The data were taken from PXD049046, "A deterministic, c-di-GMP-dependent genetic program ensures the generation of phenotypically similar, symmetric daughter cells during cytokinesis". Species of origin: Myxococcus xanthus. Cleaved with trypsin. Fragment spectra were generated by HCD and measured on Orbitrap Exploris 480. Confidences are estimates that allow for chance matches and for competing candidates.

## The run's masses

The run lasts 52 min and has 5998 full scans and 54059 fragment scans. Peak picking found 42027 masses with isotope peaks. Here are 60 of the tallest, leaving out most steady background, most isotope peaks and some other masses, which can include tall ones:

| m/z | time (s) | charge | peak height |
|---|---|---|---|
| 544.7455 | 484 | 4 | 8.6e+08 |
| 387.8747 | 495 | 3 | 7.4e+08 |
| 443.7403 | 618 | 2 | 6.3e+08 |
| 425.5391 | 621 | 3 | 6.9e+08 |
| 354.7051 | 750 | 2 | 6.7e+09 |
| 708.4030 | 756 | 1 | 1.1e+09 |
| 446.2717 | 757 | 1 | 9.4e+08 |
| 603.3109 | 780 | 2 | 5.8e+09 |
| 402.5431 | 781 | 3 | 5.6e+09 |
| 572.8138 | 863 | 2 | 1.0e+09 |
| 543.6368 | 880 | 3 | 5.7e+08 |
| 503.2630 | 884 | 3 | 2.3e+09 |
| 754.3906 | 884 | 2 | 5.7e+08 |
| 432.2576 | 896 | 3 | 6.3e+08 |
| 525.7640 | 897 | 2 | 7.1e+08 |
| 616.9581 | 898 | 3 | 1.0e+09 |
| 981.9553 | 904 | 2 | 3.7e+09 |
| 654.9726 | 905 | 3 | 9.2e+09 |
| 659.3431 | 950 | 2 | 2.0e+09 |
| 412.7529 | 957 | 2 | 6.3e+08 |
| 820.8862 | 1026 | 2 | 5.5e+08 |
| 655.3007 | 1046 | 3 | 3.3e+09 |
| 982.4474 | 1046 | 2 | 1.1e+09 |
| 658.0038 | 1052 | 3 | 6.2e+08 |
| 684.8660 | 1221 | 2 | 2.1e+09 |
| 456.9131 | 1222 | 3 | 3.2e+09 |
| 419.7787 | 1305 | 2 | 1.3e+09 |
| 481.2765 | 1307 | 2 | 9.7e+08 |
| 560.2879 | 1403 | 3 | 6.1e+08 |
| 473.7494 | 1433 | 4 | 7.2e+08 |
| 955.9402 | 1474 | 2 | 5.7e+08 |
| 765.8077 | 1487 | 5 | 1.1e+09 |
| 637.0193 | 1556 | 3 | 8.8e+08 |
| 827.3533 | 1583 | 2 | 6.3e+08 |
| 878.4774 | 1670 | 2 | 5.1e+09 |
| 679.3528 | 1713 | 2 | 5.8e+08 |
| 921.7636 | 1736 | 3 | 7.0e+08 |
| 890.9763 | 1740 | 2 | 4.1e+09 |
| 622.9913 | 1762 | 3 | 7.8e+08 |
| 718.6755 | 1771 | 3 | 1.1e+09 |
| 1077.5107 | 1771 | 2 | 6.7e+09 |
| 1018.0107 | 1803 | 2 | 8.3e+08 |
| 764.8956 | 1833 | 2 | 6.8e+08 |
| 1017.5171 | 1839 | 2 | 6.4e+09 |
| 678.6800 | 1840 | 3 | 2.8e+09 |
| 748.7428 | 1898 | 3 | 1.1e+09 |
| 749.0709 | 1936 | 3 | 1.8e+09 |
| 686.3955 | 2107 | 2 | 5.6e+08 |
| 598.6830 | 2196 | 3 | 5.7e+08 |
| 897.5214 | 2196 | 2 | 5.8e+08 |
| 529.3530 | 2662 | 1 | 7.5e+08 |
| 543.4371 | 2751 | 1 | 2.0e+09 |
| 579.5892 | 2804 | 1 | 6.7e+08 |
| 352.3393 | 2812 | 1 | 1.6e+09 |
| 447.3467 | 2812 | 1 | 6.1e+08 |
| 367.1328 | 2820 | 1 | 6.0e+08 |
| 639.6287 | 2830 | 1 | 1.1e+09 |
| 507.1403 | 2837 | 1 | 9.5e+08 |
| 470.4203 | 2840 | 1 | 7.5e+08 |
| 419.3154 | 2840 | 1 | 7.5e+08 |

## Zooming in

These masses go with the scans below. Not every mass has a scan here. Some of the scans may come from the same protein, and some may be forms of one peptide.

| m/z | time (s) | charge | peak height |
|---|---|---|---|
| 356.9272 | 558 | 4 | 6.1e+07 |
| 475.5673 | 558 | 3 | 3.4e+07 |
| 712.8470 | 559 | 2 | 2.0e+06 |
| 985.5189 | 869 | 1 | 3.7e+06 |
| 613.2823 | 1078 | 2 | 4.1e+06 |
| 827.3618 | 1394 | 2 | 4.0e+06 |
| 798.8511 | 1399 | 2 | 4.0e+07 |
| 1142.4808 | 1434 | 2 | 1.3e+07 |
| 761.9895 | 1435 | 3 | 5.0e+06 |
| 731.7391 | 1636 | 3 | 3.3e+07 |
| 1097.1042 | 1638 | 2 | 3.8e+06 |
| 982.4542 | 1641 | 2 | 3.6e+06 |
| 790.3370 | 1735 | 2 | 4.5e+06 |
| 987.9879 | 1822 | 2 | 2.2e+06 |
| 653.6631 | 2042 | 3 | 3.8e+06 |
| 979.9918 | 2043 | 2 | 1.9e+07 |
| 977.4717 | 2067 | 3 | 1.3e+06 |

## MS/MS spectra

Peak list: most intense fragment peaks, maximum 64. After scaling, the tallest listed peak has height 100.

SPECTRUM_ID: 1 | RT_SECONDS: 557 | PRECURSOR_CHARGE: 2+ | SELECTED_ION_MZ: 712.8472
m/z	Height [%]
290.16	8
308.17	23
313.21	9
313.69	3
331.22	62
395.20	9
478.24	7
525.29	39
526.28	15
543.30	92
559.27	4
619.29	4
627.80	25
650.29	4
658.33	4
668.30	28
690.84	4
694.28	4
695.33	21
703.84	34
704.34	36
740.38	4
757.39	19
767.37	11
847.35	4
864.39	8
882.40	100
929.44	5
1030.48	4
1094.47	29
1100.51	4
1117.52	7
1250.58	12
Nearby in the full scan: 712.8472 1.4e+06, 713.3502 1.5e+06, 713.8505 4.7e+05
Peptide call: GLHSTGDVDPDRR - high
Interpreted peaks: {"b9": 882.40, "y4": 543.30, "y2": 331.22, "y4-H2O": 525.29, "prec-NH3 2+": 704.34, "prec-H2O 2+": 703.84, "b11": 1094.47, "b7": 668.30, "y11 2+": 627.80, "b3": 308.17, "y6": 757.39, "b12": 1250.58, "b8": 767.37, "b4": 395.20, "y2-H2O": 313.21, "b9-H2O": 864.39, "b3-H2O": 290.16, "b5-H2O": 478.24, "y10": 1117.52, "y8": 929.44, "y10 2+": 559.27, "y5": 658.33, "b7-H2O": 650.29}

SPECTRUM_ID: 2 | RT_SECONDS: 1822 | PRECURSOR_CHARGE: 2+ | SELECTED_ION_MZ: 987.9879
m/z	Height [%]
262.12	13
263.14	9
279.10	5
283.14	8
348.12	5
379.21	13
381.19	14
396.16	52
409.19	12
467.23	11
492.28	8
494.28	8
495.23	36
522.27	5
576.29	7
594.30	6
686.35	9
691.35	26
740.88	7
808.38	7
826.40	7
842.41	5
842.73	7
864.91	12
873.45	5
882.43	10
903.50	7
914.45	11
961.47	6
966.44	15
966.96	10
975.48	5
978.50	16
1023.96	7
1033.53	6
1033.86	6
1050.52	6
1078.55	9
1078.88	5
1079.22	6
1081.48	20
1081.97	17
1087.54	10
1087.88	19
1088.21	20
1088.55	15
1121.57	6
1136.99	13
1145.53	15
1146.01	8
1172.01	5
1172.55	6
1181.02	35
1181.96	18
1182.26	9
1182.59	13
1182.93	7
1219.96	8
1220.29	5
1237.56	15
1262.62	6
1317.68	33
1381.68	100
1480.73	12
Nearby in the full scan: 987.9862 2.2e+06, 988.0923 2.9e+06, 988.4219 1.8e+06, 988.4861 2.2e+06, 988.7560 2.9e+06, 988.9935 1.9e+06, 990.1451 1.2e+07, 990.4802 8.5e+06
Peptide call: TMYVVPYAM[Oxidation]GPIGSPFTK - fairly high
Interpreted peaks: {"y13": 1381.68, "b3": 396.16, "b4": 495.23, "y13-CH4SO": 1317.68, "b6": 691.35, "y14": 1480.73, "a4": 467.23, "y4": 492.28, "y9": 903.50, "b5-H2O": 576.29, "y14 2+": 740.88, "b5": 594.30, "y11": 1121.57, "y10": 1050.52}

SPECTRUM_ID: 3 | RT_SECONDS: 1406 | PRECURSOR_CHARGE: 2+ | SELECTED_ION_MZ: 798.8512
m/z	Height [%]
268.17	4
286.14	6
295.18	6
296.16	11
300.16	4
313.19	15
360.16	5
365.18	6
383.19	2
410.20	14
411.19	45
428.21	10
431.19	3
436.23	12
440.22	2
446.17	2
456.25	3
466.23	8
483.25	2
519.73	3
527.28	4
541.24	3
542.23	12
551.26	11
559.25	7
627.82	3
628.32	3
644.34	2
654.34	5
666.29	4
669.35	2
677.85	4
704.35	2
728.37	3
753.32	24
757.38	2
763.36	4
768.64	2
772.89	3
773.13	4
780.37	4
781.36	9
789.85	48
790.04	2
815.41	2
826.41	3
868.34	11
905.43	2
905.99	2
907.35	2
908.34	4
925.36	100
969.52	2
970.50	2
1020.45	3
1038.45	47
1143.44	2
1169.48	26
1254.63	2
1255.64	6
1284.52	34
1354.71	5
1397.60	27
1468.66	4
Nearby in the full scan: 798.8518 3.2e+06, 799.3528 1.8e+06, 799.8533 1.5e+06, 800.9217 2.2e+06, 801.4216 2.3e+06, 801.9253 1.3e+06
Peptide call: QALDMLGDSDDFNR - high
Interpreted peaks: {"y8": 925.36, "prec-H2O 2+": 789.85, "y9": 1038.45, "b4-NH3": 411.19, "y11": 1284.52, "y12": 1397.60, "y10": 1169.48, "y6": 753.32, "b3": 313.19, "b4-H2O": 410.20, "b5-NH3": 542.23, "y3": 436.23, "y7": 868.34, "y4": 551.26, "b3-NH3": 296.16, "b4": 428.21, "b5": 559.25, "b3-H2O": 295.18, "internal LGD": 286.14, "internal LDM": 360.16, "internal ALD": 300.16, "y5": 666.29, "y8-NH3": 908.34, "internal ALDM": 431.19, "b5-H2O": 541.24, "y9 2+": 519.73, "y8-H2O": 907.35}

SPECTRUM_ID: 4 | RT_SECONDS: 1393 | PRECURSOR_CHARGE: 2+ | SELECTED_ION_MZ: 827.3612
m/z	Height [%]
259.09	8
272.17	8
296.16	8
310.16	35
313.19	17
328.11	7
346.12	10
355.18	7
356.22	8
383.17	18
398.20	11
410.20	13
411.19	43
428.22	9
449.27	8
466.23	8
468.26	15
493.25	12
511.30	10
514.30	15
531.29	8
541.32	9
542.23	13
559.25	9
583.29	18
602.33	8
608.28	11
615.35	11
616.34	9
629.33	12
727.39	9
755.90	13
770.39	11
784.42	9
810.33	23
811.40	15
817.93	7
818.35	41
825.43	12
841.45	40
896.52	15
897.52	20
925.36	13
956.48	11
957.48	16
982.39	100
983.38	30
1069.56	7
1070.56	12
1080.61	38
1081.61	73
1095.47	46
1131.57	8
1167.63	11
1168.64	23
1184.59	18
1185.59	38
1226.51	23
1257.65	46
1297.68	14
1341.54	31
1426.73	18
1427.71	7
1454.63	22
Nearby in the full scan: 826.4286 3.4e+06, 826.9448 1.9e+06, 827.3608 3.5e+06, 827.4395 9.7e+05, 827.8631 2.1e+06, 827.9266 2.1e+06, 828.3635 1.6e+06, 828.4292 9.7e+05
Peptide call: QALDMLGDSDD[Carbamidomethyl]FNR - very low
Interpreted peaks: {"y8": 982.39, "y9": 1095.47, "b4-NH3": 411.19, "prec-H2O 2+": 818.35, "y11": 1341.54, "y10": 1226.51, "y6": 810.33, "y12": 1454.63, "b3": 313.19, "y7": 925.36, "b5-NH3": 542.23, "b4-H2O": 410.20, "y4": 608.28, "b4": 428.22, "b5": 559.25, "b3-NH3": 296.16}

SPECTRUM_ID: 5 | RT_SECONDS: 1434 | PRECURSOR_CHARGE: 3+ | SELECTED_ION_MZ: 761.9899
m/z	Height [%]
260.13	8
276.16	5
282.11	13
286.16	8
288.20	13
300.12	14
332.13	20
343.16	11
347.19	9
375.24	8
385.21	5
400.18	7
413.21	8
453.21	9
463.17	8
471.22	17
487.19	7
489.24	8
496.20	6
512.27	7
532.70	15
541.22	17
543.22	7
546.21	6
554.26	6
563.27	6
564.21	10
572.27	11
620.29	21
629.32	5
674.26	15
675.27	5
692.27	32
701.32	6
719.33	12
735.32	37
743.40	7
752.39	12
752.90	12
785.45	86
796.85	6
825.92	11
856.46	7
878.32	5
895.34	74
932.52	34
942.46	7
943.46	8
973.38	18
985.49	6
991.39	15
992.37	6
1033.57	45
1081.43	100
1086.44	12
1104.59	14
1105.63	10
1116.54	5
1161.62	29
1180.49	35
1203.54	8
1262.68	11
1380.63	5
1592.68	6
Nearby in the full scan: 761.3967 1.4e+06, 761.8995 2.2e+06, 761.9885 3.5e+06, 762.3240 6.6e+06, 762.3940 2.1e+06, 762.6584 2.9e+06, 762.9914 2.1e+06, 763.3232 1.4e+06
Peptide call: MAEMTQPDSIVWC[Carbamidomethyl]DGSEAEK - high
Interpreted peaks: {"y9": 1081.43, "y8": 895.34, "y7": 735.32, "y10": 1180.49, "b6": 692.27, "y6": 620.29, "b3": 332.13, "b9-H2O": 973.38, "y9 2+": 541.22, "b6-H2O": 674.26, "b9": 991.39, "y9-NH3 2+": 532.70, "internal PDS": 300.12, "internal PDS-H2O": 282.11, "b10-H2O": 1086.44, "b5": 564.21, "y3": 347.19, "b11": 1203.54, "b4": 463.17, "internal VW": 286.16, "internal PDSIV": 512.27, "y14": 1592.68, "y5": 563.27, "y14 2+": 796.85, "b5-H2O": 546.21, "y2": 276.16, "y8-NH3": 878.32, "y12": 1380.63}
Apparently also in the isolation window: TGTTGATFPEALTVR/2 at m/z 761.40, with b3 260.13, y3 375.24, y7 785.45, y8 932.52, y9 1033.57, y11 1161.62

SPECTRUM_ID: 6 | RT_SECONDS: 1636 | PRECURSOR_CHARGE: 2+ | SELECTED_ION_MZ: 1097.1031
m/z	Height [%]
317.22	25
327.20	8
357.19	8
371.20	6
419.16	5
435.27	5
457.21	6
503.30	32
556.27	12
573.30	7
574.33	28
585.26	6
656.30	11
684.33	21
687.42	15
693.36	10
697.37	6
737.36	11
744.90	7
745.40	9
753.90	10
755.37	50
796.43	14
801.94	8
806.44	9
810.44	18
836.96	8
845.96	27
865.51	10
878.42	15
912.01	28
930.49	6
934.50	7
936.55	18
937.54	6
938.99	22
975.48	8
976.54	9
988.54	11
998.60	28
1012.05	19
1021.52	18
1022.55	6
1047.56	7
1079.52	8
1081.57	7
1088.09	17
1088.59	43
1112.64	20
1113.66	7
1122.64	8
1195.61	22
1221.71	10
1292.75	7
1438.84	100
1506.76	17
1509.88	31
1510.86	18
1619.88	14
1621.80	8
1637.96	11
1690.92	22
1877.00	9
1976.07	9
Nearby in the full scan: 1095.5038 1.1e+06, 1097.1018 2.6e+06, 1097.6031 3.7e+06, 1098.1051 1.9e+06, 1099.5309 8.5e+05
Peptide call: VAAEGQQAPTKNPTLLAWVAK - high
Interpreted peaks: {"y13": 1438.84, "b8": 755.37, "prec-NH3 2+": 1088.59, "y4": 503.30, "y14": 1509.88, "y17 2+": 912.01, "y5": 574.33, "y9": 998.60, "b17 2+": 845.96, "y3": 317.22, "b18 2+": 938.99, "b17": 1690.92, "b12": 1195.61, "b7": 684.33, "y10": 1112.64, "y19 2+": 1012.05, "b16 2+": 810.44, "prec-H2O 2+": 1088.09, "y6": 687.42, "b16": 1619.88, "b6": 556.27, "y15": 1637.96, "b19 2+": 988.54, "b8-H2O": 737.36, "b15 2+": 753.90, "b18": 1877.00, "y18 2+": 976.54, "b15-NH3 2+": 745.40, "b19": 1976.07, "internal AWV": 357.19, "b16-NH3 2+": 801.94, "internal PTK": 327.20, "b17-H2O 2+": 836.96, "b15-H2O 2+": 744.90, "b11": 1081.57, "y20 2+": 1047.56, "b18-NH3 2+": 930.49, "b14 2+": 697.37}

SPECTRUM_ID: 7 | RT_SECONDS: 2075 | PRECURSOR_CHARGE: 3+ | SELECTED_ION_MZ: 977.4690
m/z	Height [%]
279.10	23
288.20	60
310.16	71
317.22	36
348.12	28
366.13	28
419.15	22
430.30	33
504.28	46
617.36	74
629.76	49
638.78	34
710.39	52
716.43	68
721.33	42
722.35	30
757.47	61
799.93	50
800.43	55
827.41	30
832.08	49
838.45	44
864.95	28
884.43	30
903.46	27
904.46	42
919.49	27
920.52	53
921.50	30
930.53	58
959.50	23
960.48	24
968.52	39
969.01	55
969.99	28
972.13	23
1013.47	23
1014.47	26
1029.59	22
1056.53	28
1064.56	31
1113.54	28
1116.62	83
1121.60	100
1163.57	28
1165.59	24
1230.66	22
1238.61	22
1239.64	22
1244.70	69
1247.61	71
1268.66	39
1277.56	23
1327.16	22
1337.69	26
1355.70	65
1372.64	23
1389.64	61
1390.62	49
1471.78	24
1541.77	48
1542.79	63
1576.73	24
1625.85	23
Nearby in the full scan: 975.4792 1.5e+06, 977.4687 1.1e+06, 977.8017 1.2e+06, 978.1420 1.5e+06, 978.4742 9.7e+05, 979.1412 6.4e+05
Peptide call: YIC[Carbamidomethyl]HFPQDNTIWSFGSGYGGNVLLGK - fairly high
Interpreted peaks: {"y12": 1121.60, "y23 2+": 1247.61, "y14": 1355.70, "y15 13C": 1542.79, "b11": 1389.64, "y8": 757.47, "y9": 920.52, "y23 3+": 832.08, "b10-H2O 2+": 629.76, "y15": 1541.77, "b5": 721.33, "y13": 1268.66, "y3": 317.22, "b10 2+": 638.78, "y4": 430.30, "y11": 1064.56, "y14-H2O": 1337.69, "y23-H2O 2+": 1238.61}

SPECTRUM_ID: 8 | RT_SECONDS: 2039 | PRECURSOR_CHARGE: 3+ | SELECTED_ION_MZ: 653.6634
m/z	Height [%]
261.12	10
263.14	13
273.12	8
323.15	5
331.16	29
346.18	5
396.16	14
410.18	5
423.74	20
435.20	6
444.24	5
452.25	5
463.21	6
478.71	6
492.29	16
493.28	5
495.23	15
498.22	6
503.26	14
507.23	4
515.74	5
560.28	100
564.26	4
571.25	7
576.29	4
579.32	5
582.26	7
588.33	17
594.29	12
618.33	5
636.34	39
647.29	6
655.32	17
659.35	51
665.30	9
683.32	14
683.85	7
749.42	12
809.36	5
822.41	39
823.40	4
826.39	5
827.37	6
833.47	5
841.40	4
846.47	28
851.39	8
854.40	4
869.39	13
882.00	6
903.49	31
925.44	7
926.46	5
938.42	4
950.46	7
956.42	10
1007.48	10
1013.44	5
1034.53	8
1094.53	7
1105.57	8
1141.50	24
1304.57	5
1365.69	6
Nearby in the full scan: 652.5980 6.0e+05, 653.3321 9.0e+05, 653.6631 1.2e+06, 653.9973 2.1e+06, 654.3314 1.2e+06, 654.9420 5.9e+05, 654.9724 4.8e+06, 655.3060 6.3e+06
Against scan 2, this peptide measures about 15.99 Da lighter. Recurring here: scan 2's b3, b4, b5, y4 and y9. Moved by the same mass: that scan's y10 to 1034.53, y11 to 1105.57, y13 to 1365.69.
Peptide call: TMYVVPYAMGPIGSPFTK - high
Interpreted peaks: {"y6": 636.34, "y9": 903.49, "y8": 846.47, "y8 2+": 423.74, "y4": 492.29, "b4": 495.23, "b3": 396.16, "y7": 749.42, "b5": 594.29, "y10": 1034.53, "y11": 1105.57, "b8": 925.44, "y13": 1365.69, "y5": 579.32, "y9 2+": 452.25, "internal PFT": 346.18, "y6-H2O": 618.33, "b7": 854.40, "b5-H2O": 576.29}

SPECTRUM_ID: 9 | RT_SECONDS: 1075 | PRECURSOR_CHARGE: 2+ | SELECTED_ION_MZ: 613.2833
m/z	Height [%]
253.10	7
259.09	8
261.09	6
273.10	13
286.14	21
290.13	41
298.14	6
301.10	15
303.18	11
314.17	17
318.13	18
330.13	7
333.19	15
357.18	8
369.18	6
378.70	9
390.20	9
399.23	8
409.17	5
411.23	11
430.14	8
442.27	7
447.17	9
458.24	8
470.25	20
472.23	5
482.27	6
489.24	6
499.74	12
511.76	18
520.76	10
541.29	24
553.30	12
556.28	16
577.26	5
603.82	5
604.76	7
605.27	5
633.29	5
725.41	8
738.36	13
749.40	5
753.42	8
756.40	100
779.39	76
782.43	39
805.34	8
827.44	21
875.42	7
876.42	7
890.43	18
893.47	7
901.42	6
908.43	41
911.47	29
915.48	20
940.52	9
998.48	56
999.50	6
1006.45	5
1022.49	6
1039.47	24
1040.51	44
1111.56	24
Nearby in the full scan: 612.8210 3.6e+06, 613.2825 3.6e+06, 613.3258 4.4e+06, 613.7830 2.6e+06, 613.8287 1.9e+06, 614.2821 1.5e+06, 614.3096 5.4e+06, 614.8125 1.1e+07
Peptide call: WMEPEAAYTK - high
Interpreted peaks: {"y7": 779.39, "a2": 290.13, "y8": 908.43, "y9": 1039.47, "y8-H2O": 890.43, "b2": 318.13, "y5": 553.30, "y3": 411.23, "b3": 447.17, "y7 2+": 390.20, "internal PEA": 298.14, "internal PEAA": 369.18, "internal PEAAYT": 633.29}

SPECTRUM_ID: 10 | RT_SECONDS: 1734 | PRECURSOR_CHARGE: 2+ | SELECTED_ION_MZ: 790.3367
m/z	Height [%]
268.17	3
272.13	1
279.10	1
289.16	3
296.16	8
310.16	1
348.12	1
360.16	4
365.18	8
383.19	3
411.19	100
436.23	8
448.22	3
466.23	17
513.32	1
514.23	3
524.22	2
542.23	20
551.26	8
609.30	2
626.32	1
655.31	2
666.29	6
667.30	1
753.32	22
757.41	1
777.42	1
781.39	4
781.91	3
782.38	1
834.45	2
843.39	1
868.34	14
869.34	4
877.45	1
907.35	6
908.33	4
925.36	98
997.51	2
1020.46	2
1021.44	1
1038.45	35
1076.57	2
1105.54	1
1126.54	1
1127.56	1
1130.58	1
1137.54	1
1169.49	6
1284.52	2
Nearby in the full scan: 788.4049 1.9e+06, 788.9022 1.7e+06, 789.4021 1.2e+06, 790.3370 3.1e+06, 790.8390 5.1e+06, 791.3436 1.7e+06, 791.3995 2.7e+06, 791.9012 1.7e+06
Against scan 3, the neutral mass is about 17.03 Da lighter. The peaks in common include that scan's y4, y5, y6, y7, y8, y9, y10 and y11. Shifted by that mass: that scan's b3 to 296.16, b4 to 411.19, b5 to 542.23.
Peptide call: [Gln->pyro-Glu]-QALDMLGDSDDFNR - high
Interpreted peaks: {"b4": 411.19, "y8": 925.36, "y9": 1038.45, "y6": 753.32, "b5": 542.23, "y7": 868.34, "y4": 551.26, "b3": 296.16, "y3": 436.23, "y10": 1169.49, "y8-H2O": 907.35, "y5": 666.29, "y8-NH3": 908.33, "internal LDM": 360.16, "y2": 289.16, "a4": 383.19, "a3": 268.17, "a5": 514.23, "b6": 655.31, "y11": 1284.52, "b5-H2O": 524.22, "y2-NH3": 272.13}

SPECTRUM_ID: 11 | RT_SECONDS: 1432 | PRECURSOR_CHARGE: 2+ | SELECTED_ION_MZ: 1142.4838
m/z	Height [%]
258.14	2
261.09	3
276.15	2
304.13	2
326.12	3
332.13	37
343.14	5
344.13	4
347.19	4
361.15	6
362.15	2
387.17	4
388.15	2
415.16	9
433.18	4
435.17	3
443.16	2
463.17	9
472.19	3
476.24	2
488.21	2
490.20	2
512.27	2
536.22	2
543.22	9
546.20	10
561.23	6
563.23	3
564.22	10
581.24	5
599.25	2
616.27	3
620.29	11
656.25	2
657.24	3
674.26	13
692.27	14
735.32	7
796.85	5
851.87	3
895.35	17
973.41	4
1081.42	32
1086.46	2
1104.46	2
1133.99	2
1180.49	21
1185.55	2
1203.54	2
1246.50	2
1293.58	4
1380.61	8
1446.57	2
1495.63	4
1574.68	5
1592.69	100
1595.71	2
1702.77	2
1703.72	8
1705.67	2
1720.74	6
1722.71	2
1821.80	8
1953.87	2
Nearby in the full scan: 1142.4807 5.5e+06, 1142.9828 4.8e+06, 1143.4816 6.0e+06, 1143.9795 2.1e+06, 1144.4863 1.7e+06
The same neutral mass as scan 5, at another charge and at about the same time. Recurring here: that scan's y6, y7, y8, y9, y10, y12, y14 and y14 2+.
Peptide call: MAEMTQPDSIVWC[Carbamidomethyl]DGSEAEK - high
Interpreted peaks: {"y14": 1592.69, "b3": 332.13, "y9": 1081.42, "y10": 1180.49, "y8": 895.35, "b6": 692.27, "b6-H2O": 674.26, "y6": 620.29, "b5-H2O": 546.20, "b5": 564.22, "b4": 463.17, "y16": 1821.80, "y15-NH3": 1703.72, "y12": 1380.61, "y7": 735.32, "internal MTQ": 361.15, "y15": 1720.74, "y14 2+": 796.85, "y14-H2O": 1574.68, "internal MTQ-H2O": 343.14, "internal AEMT": 433.18, "y11": 1293.58, "y3": 347.19, "y13": 1495.63, "y15-H2O 2+": 851.87, "internal EM": 261.09, "a4": 435.17, "a5": 536.22, "b10-H2O": 1086.46, "b10": 1104.46, "internal EMTQ": 490.20, "y4": 476.24, "a3": 304.13, "internal PDSIV": 512.27, "b11": 1203.54, "y2-H2O": 258.14, "y2": 276.15}

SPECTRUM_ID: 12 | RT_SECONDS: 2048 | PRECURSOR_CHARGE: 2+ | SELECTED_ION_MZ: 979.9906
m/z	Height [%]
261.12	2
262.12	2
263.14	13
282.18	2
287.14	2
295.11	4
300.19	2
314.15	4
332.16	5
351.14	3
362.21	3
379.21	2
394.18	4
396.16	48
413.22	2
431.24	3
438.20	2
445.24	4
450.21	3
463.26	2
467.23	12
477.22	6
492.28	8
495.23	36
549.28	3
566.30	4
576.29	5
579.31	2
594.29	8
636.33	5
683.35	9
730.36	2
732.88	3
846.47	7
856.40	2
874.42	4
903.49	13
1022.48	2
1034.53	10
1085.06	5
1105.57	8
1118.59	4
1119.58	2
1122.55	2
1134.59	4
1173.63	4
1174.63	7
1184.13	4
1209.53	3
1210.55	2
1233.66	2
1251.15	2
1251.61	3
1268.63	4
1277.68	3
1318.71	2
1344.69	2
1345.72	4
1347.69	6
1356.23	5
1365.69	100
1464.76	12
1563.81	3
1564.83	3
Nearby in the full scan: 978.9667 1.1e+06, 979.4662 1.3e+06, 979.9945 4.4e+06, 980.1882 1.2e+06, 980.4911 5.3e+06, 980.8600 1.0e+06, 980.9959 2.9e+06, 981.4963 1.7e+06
Same neutral mass as scan 8, in a different charge state and at about the same time. The peaks in common include that scan's y4, y5, y6, y8, y9, y10, y11 and y13.
Peptide call: TMYVVPYAMGPIGSPFTK - high
Interpreted peaks: {"y13": 1365.69, "b3": 396.16, "b4": 495.23, "y9": 903.49, "internal YV": 263.14, "y14": 1464.76, "a4": 467.23, "y10": 1034.53, "y13 2+": 683.35, "y11": 1105.57, "b5": 594.29, "y4": 492.28, "y8": 846.47, "y13-H2O": 1347.69, "b4-H2O": 477.22, "internal PYA": 332.16, "y6": 636.33, "b5-H2O": 576.29, "a5": 566.30, "internal MY": 295.11, "internal MYV": 394.18, "y12": 1268.63, "y12-NH3": 1251.61, "y14 2+": 732.88, "internal YVV": 362.21, "y15": 1563.81, "internal PY": 261.12, "y5": 579.31, "b11": 1210.55}

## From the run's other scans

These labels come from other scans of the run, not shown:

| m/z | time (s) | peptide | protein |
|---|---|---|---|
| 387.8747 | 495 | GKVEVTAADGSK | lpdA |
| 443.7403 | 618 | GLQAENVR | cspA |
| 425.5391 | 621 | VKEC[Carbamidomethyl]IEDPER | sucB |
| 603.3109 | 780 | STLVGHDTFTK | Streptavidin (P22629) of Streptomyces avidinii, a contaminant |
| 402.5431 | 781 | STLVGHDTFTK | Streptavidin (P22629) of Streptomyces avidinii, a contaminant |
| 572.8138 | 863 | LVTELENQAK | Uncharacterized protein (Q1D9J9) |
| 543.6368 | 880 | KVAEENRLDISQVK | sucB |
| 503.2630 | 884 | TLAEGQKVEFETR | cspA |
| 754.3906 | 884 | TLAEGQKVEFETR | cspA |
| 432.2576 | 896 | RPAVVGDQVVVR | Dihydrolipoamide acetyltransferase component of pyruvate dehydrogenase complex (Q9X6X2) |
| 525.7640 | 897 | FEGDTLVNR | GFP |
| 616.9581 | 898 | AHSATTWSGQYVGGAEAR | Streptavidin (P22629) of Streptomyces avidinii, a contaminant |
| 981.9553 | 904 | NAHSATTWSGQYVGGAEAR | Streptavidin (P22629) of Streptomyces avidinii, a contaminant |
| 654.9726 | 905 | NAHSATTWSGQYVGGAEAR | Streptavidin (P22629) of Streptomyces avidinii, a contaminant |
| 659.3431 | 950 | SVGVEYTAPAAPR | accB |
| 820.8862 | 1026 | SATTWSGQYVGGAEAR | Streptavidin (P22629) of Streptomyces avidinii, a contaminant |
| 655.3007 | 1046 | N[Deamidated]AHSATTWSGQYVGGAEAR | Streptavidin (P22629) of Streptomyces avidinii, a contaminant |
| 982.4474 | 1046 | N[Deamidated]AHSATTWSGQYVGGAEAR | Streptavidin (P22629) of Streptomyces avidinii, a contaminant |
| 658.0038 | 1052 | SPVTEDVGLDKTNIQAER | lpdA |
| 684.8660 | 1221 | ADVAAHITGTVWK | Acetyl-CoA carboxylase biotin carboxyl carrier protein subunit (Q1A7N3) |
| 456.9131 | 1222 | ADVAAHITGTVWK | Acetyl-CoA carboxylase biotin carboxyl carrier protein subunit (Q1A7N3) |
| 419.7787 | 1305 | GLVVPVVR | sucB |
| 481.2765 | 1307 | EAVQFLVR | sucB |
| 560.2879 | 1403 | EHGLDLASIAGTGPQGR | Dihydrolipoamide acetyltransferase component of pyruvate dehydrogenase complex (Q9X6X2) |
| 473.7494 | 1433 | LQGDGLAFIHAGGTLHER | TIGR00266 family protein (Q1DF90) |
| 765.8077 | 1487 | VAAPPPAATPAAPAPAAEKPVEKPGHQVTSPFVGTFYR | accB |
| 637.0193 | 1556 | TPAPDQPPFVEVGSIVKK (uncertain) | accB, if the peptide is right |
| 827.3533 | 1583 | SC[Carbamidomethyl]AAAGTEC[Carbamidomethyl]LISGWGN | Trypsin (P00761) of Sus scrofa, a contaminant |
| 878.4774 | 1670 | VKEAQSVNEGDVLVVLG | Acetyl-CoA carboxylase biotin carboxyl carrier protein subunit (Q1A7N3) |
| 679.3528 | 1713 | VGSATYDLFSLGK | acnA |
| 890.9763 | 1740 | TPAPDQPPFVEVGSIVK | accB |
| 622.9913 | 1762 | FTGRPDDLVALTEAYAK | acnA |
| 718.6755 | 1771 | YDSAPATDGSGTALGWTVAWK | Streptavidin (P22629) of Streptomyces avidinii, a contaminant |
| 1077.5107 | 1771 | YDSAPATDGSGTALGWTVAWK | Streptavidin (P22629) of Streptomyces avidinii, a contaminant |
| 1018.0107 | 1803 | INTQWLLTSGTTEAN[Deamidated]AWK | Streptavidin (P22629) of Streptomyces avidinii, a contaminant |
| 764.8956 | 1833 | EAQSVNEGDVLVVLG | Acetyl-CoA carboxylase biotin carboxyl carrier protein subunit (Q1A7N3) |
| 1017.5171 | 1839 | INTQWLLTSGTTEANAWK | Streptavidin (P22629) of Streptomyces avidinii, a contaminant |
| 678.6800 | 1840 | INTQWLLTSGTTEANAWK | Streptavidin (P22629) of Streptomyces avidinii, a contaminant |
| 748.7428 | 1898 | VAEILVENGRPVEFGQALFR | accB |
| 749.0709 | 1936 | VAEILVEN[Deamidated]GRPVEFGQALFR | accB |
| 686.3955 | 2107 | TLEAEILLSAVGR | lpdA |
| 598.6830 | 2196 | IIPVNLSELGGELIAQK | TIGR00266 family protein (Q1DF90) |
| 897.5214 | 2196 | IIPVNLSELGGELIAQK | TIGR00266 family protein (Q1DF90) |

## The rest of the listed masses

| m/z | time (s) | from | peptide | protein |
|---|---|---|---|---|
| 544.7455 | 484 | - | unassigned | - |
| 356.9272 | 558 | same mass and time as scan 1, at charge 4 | GLHSTGDVDPDRR | pckG |
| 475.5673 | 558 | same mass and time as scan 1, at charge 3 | GLHSTGDVDPDRR | pckG |
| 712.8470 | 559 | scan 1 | GLHSTGDVDPDRR | pckG |
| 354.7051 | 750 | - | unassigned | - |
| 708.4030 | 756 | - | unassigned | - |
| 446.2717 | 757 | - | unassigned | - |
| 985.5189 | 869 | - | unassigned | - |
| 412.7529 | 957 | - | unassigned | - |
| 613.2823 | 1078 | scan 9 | WMEPEAAYTK | pckG |
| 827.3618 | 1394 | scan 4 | QALDMLGDSDD[Carbamidomethyl]FNR (only a guess) | pckG, if the peptide is right |
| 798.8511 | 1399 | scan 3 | QALDMLGDSDDFNR | pckG |
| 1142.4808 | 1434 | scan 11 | MAEMTQPDSIVWC[Carbamidomethyl]DGSEAEK | pckG |
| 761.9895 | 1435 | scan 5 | MAEMTQPDSIVWC[Carbamidomethyl]DGSEAEK | pckG |
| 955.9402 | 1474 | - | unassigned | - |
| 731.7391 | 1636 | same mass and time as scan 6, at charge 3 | VAAEGQQAPTKNPTLLAWVAK | pckG |
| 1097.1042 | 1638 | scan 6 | VAAEGQQAPTKNPTLLAWVAK | pckG |
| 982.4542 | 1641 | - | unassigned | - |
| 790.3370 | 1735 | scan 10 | [Gln->pyro-Glu]-QALDMLGDSDDFNR | pckG |
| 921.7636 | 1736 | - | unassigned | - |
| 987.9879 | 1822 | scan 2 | TMYVVPYAM[Oxidation]GPIGSPFTK | pckG |
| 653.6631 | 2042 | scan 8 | TMYVVPYAMGPIGSPFTK | pckG |
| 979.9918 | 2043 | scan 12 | TMYVVPYAMGPIGSPFTK | pckG |
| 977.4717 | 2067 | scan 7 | YIC[Carbamidomethyl]HFPQDNTIWSFGSGYGGNVLLGK | pckG |
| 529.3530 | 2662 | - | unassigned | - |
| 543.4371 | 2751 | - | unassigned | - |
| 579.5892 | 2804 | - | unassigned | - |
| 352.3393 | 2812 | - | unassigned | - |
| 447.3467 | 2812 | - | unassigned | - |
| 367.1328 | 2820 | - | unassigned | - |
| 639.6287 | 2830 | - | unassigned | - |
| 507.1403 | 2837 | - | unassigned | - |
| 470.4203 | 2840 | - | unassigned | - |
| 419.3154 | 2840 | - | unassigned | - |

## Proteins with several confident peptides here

- Scans 1, 2, 3, 5, 6, 7, 8, 9, 10, 11 and 12: 7 peptides of Phosphoenolpyruvate carboxykinase [GTP] (pckG, Q1DCV2). These scans cover residues 6-46, 103-112, 125-142 and 166-218 of its 597 residues. Scan 4 may belong here too.